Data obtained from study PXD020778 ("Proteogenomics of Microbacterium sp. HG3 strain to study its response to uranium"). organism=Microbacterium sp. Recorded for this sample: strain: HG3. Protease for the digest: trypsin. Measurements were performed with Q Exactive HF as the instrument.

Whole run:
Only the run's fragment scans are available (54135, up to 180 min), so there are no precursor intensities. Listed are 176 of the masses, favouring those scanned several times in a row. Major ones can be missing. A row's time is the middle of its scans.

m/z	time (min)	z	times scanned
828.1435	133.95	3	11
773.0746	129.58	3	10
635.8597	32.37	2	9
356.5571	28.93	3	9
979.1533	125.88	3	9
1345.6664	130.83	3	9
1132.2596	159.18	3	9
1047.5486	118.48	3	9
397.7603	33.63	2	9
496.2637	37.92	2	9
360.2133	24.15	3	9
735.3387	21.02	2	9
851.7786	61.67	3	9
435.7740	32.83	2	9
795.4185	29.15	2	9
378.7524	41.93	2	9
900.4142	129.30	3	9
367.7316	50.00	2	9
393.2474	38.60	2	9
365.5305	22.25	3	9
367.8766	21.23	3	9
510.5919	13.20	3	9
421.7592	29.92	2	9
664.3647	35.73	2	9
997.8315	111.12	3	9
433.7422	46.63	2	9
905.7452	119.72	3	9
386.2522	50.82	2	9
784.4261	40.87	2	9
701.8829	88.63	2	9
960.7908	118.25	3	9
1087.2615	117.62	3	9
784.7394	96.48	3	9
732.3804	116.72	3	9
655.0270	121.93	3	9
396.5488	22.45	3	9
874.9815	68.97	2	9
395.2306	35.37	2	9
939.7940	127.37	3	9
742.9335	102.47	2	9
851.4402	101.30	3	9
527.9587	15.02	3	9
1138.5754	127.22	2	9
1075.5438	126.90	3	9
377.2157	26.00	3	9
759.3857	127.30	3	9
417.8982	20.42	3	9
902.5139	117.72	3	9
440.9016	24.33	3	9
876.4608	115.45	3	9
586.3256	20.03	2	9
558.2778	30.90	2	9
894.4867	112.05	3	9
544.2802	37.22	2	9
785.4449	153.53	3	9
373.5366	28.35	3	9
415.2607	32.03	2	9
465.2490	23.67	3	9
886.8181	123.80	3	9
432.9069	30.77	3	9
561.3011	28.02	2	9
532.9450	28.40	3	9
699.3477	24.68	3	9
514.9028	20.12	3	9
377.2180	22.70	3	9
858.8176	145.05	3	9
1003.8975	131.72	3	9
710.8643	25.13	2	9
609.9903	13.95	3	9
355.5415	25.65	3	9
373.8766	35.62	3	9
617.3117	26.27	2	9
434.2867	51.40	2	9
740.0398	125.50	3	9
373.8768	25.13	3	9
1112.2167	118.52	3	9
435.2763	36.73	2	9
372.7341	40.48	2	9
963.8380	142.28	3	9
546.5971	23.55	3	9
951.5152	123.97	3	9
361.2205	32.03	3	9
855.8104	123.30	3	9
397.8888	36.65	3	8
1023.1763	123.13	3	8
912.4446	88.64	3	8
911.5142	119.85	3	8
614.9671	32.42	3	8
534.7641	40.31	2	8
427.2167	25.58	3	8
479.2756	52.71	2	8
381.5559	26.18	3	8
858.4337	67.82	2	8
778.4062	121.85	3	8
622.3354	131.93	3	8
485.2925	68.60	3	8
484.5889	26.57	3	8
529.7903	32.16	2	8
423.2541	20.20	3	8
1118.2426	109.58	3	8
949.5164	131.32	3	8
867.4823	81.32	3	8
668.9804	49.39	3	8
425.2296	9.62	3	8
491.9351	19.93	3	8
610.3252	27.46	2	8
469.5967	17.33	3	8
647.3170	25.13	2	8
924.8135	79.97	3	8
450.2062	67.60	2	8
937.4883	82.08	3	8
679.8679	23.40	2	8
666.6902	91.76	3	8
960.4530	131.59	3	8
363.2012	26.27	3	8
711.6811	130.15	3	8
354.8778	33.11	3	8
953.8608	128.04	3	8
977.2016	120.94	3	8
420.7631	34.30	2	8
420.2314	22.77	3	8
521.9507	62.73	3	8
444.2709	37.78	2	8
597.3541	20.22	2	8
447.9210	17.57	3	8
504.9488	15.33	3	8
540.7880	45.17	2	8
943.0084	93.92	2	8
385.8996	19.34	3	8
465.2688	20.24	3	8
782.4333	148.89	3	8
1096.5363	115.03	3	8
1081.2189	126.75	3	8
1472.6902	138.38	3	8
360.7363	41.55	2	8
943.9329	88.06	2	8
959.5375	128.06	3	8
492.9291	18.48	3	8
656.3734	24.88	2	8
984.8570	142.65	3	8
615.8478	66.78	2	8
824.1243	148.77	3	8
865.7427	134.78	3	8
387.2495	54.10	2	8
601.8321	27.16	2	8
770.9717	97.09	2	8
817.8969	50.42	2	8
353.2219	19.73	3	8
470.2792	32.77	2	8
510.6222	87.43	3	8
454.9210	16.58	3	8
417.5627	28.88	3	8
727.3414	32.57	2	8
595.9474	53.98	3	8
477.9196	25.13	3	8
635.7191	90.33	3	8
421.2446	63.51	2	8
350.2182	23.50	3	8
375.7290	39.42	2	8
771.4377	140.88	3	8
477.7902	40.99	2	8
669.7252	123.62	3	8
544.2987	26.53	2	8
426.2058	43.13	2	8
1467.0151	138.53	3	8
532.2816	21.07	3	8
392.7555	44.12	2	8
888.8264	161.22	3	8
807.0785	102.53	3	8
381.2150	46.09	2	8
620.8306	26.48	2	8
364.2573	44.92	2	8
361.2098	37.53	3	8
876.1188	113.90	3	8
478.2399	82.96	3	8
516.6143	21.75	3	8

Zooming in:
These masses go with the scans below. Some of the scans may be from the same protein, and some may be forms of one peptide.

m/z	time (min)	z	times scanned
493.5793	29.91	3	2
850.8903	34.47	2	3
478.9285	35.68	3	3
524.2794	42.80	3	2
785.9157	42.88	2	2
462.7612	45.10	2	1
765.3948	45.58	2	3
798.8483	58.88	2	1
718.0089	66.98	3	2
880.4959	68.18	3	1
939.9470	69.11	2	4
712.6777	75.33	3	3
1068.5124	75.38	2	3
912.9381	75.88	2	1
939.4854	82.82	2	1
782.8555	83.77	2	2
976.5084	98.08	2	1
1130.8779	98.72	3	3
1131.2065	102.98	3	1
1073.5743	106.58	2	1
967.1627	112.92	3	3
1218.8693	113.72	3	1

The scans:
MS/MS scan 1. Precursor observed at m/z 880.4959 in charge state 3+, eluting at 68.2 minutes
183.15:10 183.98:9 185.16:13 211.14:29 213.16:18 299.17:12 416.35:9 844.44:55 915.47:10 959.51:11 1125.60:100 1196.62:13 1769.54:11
Annotated peaks: 183.15 internal PL-CO, 185.16 a2, 211.14 internal PL, 213.16 b2, 844.44 y7, 915.47 y8, 1125.60 y10, 1196.62 y11
Best candidate: IVLDHLGKPAVGTAAAPLAPSAEWVR, about even

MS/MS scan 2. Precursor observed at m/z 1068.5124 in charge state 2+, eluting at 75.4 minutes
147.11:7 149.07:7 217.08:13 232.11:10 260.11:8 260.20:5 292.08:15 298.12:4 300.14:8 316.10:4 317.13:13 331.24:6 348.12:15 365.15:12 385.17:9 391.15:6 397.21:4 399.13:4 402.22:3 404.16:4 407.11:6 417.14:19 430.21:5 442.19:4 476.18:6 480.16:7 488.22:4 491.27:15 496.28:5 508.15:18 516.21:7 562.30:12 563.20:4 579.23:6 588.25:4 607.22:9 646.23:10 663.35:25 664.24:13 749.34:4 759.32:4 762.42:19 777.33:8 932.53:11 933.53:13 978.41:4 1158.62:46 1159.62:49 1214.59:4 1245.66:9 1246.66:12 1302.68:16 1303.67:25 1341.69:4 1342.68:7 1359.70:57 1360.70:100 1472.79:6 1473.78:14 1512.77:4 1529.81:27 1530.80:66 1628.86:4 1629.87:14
Annotated peaks: 147.11 y1, 217.08 b2, 232.11 internal C(+57.02)V-CO, 260.11 internal C(+57.02)V, 260.20 y2, 292.08 internal MC(+57.02), 317.13 internal C(+57.02)VG, 331.24 y3, 348.12 b3, 391.15 internal MC(+57.02)V, 397.21 internal PEGI, 404.16 internal TAC(+57.02)A, 407.11 internal DMC(+57.02), 430.21 internal C(+57.02)VGI, 480.16 a4, 491.27 y4, 496.28 internal PEGIV, 508.15 b4, 562.30 y5, 579.23 a5, 607.22 b5, 663.35 y6, 664.24 b6, 749.34 a7, 759.32 b7-H2O, 762.42 y7, 777.33 b7, 932.53 y9, 978.41 b10, 1158.62 y11, 1159.62 y11 isotope, 1245.66 y12, 1246.66 y12 isotope, 1302.68 y13, 1303.67 y13 isotope, 1341.69 y14-H2O, 1342.68 y14-NH3, 1359.70 y14, 1472.79 y15, 1512.77 y16-NH3, 1529.81 y16, 1628.86 y17
Best candidate: TDMC(+57.02)VGIGGSPEGIVTAC(+57.02)AIK, almost certain

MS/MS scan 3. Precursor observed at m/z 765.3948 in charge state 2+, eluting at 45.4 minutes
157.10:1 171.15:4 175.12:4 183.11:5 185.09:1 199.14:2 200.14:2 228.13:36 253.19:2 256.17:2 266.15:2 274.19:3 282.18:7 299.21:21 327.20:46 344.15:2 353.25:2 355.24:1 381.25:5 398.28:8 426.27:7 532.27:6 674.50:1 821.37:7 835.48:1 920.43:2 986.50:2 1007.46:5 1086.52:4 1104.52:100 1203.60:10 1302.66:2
Annotated peaks: 157.10 internal GV, 171.15 internal VV-CO, 175.12 y1, 185.09 internal PS, 199.14 internal VV, 200.14 a3, 228.13 b3, 256.17 internal GVV, 274.19 y2, 299.21 a4, 327.20 b4, 398.28 a5, 426.27 b5, 532.27 y4, 821.37 y7, 920.43 y8, 1007.46 y9, 1086.52 y10-H2O, 1104.52 y10, 1302.66 y12
Best candidate: AGVVVPSVSSDEEVR, almost certain

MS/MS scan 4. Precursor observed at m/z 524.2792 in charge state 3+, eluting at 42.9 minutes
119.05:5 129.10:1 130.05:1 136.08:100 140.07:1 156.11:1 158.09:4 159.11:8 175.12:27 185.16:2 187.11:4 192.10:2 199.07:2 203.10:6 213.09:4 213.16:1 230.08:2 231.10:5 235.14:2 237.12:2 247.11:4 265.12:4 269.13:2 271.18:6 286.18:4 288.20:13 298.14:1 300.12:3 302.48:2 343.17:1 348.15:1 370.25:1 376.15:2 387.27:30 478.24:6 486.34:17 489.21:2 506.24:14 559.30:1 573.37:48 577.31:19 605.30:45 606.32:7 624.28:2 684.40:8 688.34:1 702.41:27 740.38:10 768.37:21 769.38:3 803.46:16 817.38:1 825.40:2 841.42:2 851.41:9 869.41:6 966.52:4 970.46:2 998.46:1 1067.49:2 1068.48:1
Annotated peaks: 136.08 imm(Y), 158.09 y1-NH3, 159.11 internal SV-CO, 175.12 y1, 185.16 internal VL-CO, 187.11 internal SV, 203.10 internal TE-CO, 213.09 internal TE-H2O, 213.16 internal VL, 231.10 internal TE, 237.12 internal YT-CO, 247.11 internal YT-H2O, 265.12 internal YT, 269.13 b2-NH3, 271.18 y2-NH3, 286.18 internal SVV, 288.20 y2, 343.17 b3, 387.27 y3, 478.24 a4, 486.34 y4, 489.21 b4-NH3, 506.24 b4, 573.37 y5, 577.31 a5, 605.30 b5, 606.32 y10-NH3^2, 684.40 y6-H2O, 702.41 y6, 740.38 a6, 768.37 b6, 803.46 y7, 841.42 a7, 851.41 b7-H2O, 869.41 b7, 966.52 y8, 970.46 a8, 998.46 b8
Best candidate: ERGYVYTESVVLR, almost certain

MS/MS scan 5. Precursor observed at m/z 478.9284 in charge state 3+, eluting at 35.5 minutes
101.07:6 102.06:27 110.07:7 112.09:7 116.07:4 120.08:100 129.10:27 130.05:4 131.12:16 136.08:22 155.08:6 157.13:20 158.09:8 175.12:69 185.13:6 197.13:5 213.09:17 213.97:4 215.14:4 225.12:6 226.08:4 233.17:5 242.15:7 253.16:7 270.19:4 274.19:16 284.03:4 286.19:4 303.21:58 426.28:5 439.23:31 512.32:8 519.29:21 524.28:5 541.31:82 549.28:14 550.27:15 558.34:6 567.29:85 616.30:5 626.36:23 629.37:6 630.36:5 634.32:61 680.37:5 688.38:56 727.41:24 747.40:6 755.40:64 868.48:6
Annotated peaks: 112.09 imm(R-NH3), 120.08 imm(F), 158.09 y1-NH3, 175.12 y1, 253.16 b2-NH3, 270.19 b2, 286.19 y2-NH3, 303.21 y2, 426.28 b4, 439.23 y7-NH3^2, 519.29 y4, 524.28 b5-NH3, 541.31 b5, 616.30 y5-H2O, 634.32 y5, 688.38 b6, 747.40 y6
Best candidate: RLGVDFIDTDKR, almost certain

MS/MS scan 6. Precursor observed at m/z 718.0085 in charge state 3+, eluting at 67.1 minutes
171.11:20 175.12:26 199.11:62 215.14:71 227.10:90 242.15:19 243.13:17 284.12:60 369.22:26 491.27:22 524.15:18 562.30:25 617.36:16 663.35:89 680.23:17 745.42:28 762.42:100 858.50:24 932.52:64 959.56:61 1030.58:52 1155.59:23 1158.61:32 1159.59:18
Against scan 2, the neutral mass is about 15.99 Da heavier. Recurring here: that scan's y4, y5, y6, y7, y9 and y11. Shifted by that mass: scan 2's b4 to 524.15, b6 to 680.23.
Annotated peaks: 284.12 internal PEG, 491.27 y4, 524.15 b4, 562.30 y5, 663.35 y6, 680.23 b6, 762.42 y7, 932.52 y9, 1158.61 y11
Best candidate: TDM(+15.99)C(+57.02)VGIGGSPEGIVTAC(+57.02)AIK, highly likely

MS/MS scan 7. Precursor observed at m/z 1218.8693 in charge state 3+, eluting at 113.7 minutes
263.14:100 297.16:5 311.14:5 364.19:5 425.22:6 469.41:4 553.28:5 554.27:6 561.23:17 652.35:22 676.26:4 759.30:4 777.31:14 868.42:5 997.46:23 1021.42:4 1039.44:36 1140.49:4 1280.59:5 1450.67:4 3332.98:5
Annotated peaks: nothing assigned
Best candidate: no reliable match

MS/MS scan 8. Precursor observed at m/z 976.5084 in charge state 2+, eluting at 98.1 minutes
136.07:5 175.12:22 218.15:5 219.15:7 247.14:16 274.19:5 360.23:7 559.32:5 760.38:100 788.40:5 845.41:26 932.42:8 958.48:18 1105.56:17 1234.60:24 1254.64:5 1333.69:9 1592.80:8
Annotated peaks: 175.12 y1, 219.15 a2, 247.14 b2, 274.19 y2, 360.23 b3, 559.32 y5, 788.40 y7, 845.41 y8, 958.48 y9, 1105.56 y10, 1234.60 y11, 1333.69 y12, 1592.80 y15
Best candidate: VFLASTVEFLGNDVGEVR, almost certain

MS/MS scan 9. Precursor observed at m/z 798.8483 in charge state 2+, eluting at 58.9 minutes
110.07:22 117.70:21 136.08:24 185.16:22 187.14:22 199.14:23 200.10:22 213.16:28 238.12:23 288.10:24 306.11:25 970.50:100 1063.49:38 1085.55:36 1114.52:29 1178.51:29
Annotated peaks: 136.08 imm(Y), 288.10 b3-H2O, 306.11 b3, 1063.49 y9, 1178.51 y10
Best candidate: GTM(+15.99)LDASSVFYM(+15.99)DK, about even

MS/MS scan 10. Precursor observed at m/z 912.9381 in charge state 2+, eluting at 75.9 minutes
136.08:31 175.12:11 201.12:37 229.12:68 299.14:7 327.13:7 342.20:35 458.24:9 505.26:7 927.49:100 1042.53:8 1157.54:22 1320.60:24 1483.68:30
Annotated peaks: 136.08 imm(Y), 175.12 y1, 201.12 a2, 229.12 b2, 299.14 internal YY-CO, 327.13 internal YY, 342.20 b3, 458.24 y4, 505.26 b4, 927.49 y9, 1042.53 y10, 1157.54 y11, 1320.60 y12, 1483.68 y13
Best candidate: DLIYYDDPGTTLGPER, almost certain

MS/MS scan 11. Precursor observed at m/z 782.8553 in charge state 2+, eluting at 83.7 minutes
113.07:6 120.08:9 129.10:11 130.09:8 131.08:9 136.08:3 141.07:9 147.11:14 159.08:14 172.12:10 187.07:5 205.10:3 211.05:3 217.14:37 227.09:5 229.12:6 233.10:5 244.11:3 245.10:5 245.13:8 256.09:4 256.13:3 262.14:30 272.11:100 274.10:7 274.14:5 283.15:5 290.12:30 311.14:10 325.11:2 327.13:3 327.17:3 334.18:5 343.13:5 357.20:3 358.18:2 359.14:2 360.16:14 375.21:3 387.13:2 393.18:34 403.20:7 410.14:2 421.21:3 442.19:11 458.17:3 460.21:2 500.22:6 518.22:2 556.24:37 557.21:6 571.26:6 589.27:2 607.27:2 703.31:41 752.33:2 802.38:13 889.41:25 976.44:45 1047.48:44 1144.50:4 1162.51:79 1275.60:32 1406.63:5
Annotated peaks: 120.08 imm(F), 129.10 y1-H2O, 130.09 y1-NH3, 131.08 a2, 136.08 imm(Y), 141.07 b2-H2O, 147.11 y1, 159.08 b2, 187.07 internal DA, 205.10 internal TM-CO, 217.14 internal ML-CO, 229.12 internal LD, 233.10 internal TM, 245.13 internal ML, 256.09 internal DAS-H2O, 256.13 internal SSV-H2O, 262.14 y2, 272.11 b3-H2O, 274.10 internal DAS, 274.14 internal SSV, 283.15 internal FY-CO, 290.12 b3, 311.14 internal FY, 334.18 internal SVF, 360.16 internal MLD, 375.21 a4, 393.18 y3, 403.20 b4, 410.14 internal YMD, 421.21 internal SSVF, 500.22 b5-H2O, 518.22 b5, 556.24 y4, 557.21 internal FYMD, 571.26 b6-H2O, 589.27 b6, 703.31 y5, 802.38 y6, 889.41 y7, 976.44 y8, 1047.48 y9, 1144.50 y10-H2O, 1162.51 y10, 1275.60 y11, 1406.63 y12
Best candidate: GTMLDASSVFYMDK, almost certain

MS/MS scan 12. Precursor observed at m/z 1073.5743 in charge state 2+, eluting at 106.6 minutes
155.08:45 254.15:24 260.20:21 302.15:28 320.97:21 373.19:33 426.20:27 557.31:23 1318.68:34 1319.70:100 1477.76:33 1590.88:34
Annotated peaks: 260.20 y2, 302.15 internal PGF, 373.19 b4, 557.31 b6, 1318.68 y12
Best candidate: APGFALLGTPGYEGDVVLELK, about even

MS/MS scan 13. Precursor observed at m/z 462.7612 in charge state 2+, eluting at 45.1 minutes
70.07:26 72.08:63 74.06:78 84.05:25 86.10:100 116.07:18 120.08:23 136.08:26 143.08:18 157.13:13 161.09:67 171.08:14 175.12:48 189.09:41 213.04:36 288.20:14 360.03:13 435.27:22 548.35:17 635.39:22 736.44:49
Annotated peaks: 74.06 a1, 86.10 imm(L/I), 120.08 imm(F), 161.09 a2, 171.08 b2-H2O, 175.12 y1, 189.09 b2, 288.20 y2, 435.27 y3, 548.35 y4, 635.39 y5, 736.44 y6
Best candidate: TSTSLFLR, almost certain

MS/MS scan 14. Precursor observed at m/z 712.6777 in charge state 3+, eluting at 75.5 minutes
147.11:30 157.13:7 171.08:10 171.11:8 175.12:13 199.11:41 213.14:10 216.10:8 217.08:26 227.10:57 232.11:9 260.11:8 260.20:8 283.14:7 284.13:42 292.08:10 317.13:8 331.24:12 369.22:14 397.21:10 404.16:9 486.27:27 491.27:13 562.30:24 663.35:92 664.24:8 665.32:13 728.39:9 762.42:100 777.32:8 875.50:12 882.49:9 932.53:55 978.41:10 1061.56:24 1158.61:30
The same neutral mass as scan 2, at another charge and at about the same time. Shared peaks include scan 2's y2, y3, y4, y5, y6, y7, y9 and y11.
Annotated peaks: 147.11 y1, 171.11 internal GI, 199.11 internal PE-CO, 217.08 b2, 227.10 internal PE, 232.11 internal C(+57.02)V-CO, 260.11 internal C(+57.02)V, 260.20 y2, 284.13 internal PEG, 292.08 internal MC(+57.02), 317.13 internal C(+57.02)VG, 331.24 y3, 397.21 internal PEGI, 404.16 internal TAC(+57.02)A, 491.27 y4, 562.30 y5, 663.35 y6, 664.24 b6, 728.39 y15-NH3^2, 762.42 y7, 777.32 b7, 875.50 y8, 932.53 y9, 978.41 b10, 1061.56 y10, 1158.61 y11
Best candidate: TDMC(+57.02)VGIGGSPEGIVTAC(+57.02)AIK, almost certain

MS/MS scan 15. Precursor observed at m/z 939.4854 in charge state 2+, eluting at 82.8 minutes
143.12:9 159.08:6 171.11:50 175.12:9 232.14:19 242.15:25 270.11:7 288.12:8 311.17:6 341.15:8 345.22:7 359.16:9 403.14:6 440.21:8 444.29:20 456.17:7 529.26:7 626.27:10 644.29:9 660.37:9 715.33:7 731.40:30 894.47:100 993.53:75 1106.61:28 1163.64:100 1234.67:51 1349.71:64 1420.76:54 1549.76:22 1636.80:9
Annotated peaks: 143.12 a2, 159.08 internal AS, 171.11 b2, 175.12 y1, 232.14 y2, 242.15 b3, 270.11 internal ASE-H2O, 288.12 internal ASE, 311.17 b4-H2O, 345.22 y3, 359.16 internal AASE, 403.14 internal SEAD, 440.21 b5-H2O, 444.29 y4, 529.26 b6, 626.27 b7-H2O, 644.29 b7, 660.37 y6, 715.33 b8, 731.40 y7, 894.47 y8, 993.53 y9, 1106.61 y10, 1163.64 y11, 1234.67 y12, 1349.71 y13, 1420.76 y14, 1549.76 y15, 1636.80 y16
Best candidate: VAASEADAGLVYATDVIGR, almost certain

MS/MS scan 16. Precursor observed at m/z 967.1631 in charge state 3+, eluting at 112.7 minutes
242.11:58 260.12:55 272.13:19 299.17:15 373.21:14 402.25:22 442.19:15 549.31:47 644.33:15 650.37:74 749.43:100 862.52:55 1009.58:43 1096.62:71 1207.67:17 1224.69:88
Annotated peaks: nothing assigned
Best candidate: unknown

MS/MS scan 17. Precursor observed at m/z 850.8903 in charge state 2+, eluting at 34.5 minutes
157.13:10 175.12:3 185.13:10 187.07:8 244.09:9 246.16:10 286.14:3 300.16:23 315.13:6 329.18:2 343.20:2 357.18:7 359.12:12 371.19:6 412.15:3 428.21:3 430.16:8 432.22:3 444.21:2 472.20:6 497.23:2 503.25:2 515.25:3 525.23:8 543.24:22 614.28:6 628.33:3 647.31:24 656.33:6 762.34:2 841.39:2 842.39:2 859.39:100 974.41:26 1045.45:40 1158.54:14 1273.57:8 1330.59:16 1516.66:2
Annotated peaks: 157.13 a2, 175.12 y1, 185.13 b2, 187.07 internal AD, 244.09 internal DAG, 246.16 y2, 286.14 internal GDI, 300.16 b3, 315.13 internal ADAG, 343.20 a4, 357.18 internal AGDI, 359.12 internal DAGD, 371.19 b4, 428.21 b5, 432.22 y4, 515.25 a6, 525.23 b6-H2O, 543.24 b6, 628.33 a7, 647.31 y7, 656.33 b7, 762.34 y8, 841.39 y9-H2O, 842.39 b9, 859.39 y9, 974.41 y10, 1045.45 y11, 1158.54 y12, 1273.57 y13, 1330.59 y14, 1516.66 y16
Best candidate: IADAGDIADPDGSAGEAR, almost certain

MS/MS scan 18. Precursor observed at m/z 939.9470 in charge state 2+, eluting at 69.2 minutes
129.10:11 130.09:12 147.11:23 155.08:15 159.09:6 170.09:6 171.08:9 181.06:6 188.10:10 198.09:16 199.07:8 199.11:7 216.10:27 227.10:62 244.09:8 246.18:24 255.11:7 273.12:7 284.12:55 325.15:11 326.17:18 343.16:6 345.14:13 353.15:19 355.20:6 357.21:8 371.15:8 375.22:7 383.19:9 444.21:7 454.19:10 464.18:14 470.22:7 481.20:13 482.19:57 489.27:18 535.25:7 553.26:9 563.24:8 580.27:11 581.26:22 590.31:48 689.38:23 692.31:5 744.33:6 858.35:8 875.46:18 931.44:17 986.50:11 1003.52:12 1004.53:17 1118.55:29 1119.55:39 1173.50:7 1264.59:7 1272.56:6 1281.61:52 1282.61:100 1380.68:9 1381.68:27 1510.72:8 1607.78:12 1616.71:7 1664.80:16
Annotated peaks: 129.10 y1-H2O, 130.09 y1-NH3, 147.11 y1, 155.08 internal GP, 159.09 imm(W), 188.10 a2, 198.09 b2-H2O, 199.07 b2-NH3, 199.11 internal PE-CO, 216.10 b2, 227.10 internal PE, 244.09 internal DQ, 246.18 y2, 255.11 b3-H2O, 273.12 b3, 284.12 internal GPE, 325.15 internal NEV-H2O, 326.17 internal PEV, 343.16 internal NEV, 345.14 internal TNE, 353.15 b4-NH3, 357.21 y3-H2O, 371.15 internal SGPE, 375.22 y3, 383.19 internal GPEV, 444.21 internal VTNE, 481.20 b5-H2O, 482.19 b5-NH3, 489.27 y4, 580.27 b6-H2O, 581.26 b6-NH3, 590.31 y5, 689.38 y6, 875.46 y7, 986.50 y8-NH3, 1003.52 y8, 1118.55 y9, 1119.55 y9 isotope, 1264.59 y10-NH3, 1272.56 b11-NH3, 1281.61 y10, 1380.68 y11
Best candidate: QSGPEVYDQWVTNEVK, almost certain

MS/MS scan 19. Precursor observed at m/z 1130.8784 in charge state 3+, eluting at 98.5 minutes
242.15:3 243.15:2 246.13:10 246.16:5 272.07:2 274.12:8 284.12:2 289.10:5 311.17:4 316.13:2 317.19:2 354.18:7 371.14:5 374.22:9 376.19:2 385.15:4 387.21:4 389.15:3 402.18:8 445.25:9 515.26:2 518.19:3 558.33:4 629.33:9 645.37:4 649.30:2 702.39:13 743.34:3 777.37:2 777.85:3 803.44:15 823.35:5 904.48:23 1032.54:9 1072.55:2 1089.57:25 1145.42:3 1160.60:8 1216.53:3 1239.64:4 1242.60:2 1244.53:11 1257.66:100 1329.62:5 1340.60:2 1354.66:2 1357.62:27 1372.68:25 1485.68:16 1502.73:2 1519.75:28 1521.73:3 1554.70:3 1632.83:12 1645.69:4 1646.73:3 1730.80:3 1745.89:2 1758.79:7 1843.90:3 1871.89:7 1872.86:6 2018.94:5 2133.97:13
Annotated peaks: 242.15 internal IQ, 246.16 y2, 274.12 internal SW, 284.12 internal DPA, 289.10 internal QC(+57.02), 316.13 internal WE, 317.19 y3, 354.18 internal PAGQ, 371.14 b3-H2O, 374.22 y4, 376.19 internal IFD, 387.21 internal C(+57.02)II, 389.15 b3, 402.18 internal IQC(+57.02), 445.25 y5, 515.26 internal IQC(+57.02)I, 518.19 b4, 558.33 y6, 629.33 y14^2, 645.37 y7, 702.39 y8, 743.34 b12^2, 803.44 y9, 823.35 b13^2, 904.48 y10, 1032.54 y11, 1089.57 y12, 1160.60 y13, 1216.53 a10, 1239.64 y14-H2O, 1244.53 b10, 1257.66 y14, 1329.62 a11, 1354.66 y15-H2O, 1357.62 b11, 1372.68 y15, 1485.68 b12, 1502.73 y16-NH3, 1519.75 y16, 1632.83 y17, 1645.69 b13, 1730.80 a14, 1758.79 b14, 2018.94 b16, 2133.97 b17
Best candidate: DSWEQNNDRVIQC(+57.02)IIFDPAGQTTGSLAGAAR, almost certain

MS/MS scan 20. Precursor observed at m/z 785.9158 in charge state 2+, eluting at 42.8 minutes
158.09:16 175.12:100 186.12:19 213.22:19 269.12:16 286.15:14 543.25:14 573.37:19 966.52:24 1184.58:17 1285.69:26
The same neutral mass as scan 4, at another charge and at about the same time. Shared peaks include scan 4's y1, y5 and y8.
Annotated peaks: 158.09 y1-NH3, 175.12 y1, 269.12 b2-NH3, 286.15 b2, 543.25 b9^2, 573.37 y5, 966.52 y8, 1285.69 y11
Best candidate: ERGYVYTESVVLR, highly likely

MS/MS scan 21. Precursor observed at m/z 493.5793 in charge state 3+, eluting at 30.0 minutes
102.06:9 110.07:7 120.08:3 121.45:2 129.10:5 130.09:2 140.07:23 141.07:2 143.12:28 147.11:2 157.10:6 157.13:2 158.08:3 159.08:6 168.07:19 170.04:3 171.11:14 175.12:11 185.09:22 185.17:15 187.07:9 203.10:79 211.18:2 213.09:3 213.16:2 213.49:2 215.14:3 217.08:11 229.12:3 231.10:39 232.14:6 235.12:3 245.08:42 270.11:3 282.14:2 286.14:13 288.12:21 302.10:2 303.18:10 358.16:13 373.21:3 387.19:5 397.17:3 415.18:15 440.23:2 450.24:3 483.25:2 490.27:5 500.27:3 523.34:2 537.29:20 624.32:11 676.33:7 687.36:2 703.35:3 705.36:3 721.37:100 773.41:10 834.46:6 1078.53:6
Annotated peaks: 102.06 imm(E), 110.07 imm(H), 143.12 internal GI-CO, 157.10 internal PS-CO, 159.08 internal EG-CO, 171.11 internal GI, 175.12 y1, 185.09 internal PS, 187.07 internal EG, 203.10 a2, 213.09 b2-H2O, 217.08 internal DE-CO, 229.12 internal ID, 231.10 b2, 232.14 y2, 235.12 internal PH, 245.08 internal DE, 270.11 b3-H2O, 282.14 internal PSP, 286.14 internal GID, 288.12 b3, 303.18 y3, 358.16 internal IDE, 415.18 internal EGID, 440.23 y4, 537.29 y5, 624.32 y6, 703.35 y7-H2O, 721.37 y7, 834.46 y8, 1078.53 y10
Best candidate: TEGIDELPSPHAGR, almost certain

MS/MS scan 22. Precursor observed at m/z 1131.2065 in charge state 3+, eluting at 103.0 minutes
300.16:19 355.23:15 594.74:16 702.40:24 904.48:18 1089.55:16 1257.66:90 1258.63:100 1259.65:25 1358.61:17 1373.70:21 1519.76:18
Annotated peaks: 702.40 y8, 904.48 y10, 1089.55 y12, 1257.66 y14, 1358.61 b11, 1373.70 y26^2, 1519.76 y16
Best candidate: DSWEQN(+0.98)NDRVIQC(+57.02)IIFDPAGQTTGSLAGAAR, less likely or DSWEQNN(+0.98)DRVIQC(+57.02)IIFDPAGQTTGSLAGAAR, less likely

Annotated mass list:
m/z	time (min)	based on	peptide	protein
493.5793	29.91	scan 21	TEGIDELPSPHAGR	-
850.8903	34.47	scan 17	IADAGDIADPDGSAGEAR	-
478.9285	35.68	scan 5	RLGVDFIDTDKR	-
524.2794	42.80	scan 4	ERGYVYTESVVLR	glpX
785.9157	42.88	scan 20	ERGYVYTESVVLR	glpX
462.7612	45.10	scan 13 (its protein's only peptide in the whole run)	TSTSLFLR	Lrp/AsnC family transcriptional regulator (A0ACD4BBL8) (rests on one peptide)
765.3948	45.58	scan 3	AGVVVPSVSSDEEVR	-
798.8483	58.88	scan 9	GTM(+15.99)LDASSVFYM(+15.99)DK (uncertain)	a variant or close relative of glpX, if the peptide is right
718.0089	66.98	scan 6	TDM(+15.99)C(+57.02)VGIGGSPEGIVTAC(+57.02)AIK	a variant or close relative of glpX
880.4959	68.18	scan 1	IVLDHLGKPAVGTAAAPLAPSAEWVR (uncertain)	-
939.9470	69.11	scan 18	QSGPEVYDQWVTNEVK	-
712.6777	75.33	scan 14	TDMC(+57.02)VGIGGSPEGIVTAC(+57.02)AIK	a variant or close relative of glpX
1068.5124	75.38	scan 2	TDMC(+57.02)VGIGGSPEGIVTAC(+57.02)AIK	a variant or close relative of glpX
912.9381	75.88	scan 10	DLIYYDDPGTTLGPER	-
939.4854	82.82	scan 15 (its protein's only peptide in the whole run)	VAASEADAGLVYATDVIGR	modA (rests on one peptide)
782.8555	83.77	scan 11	GTMLDASSVFYMDK	a variant or close relative of glpX
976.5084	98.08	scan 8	VFLASTVEFLGNDVGEVR	-
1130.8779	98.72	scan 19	DSWEQNNDRVIQC(+57.02)IIFDPAGQTTGSLAGAAR	-
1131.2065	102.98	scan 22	DSWEQN(+0.98)NDRVIQC(+57.02)IIFDPAGQTTGSLAGAAR (only a guess)	-
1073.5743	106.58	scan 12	APGFALLGTPGYEGDVVLELK (uncertain)	obg, if the peptide is right
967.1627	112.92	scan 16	unassigned	-
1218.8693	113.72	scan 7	unassigned	-

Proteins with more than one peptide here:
- Scans 2, 4, 6, 11, 14 and 20: 3 peptides of Class II fructose-bisphosphatase (glpX, A0ACD4B3B9, Microbacterium maritypicum) or of its close relatives. Scan 9 may belong here too.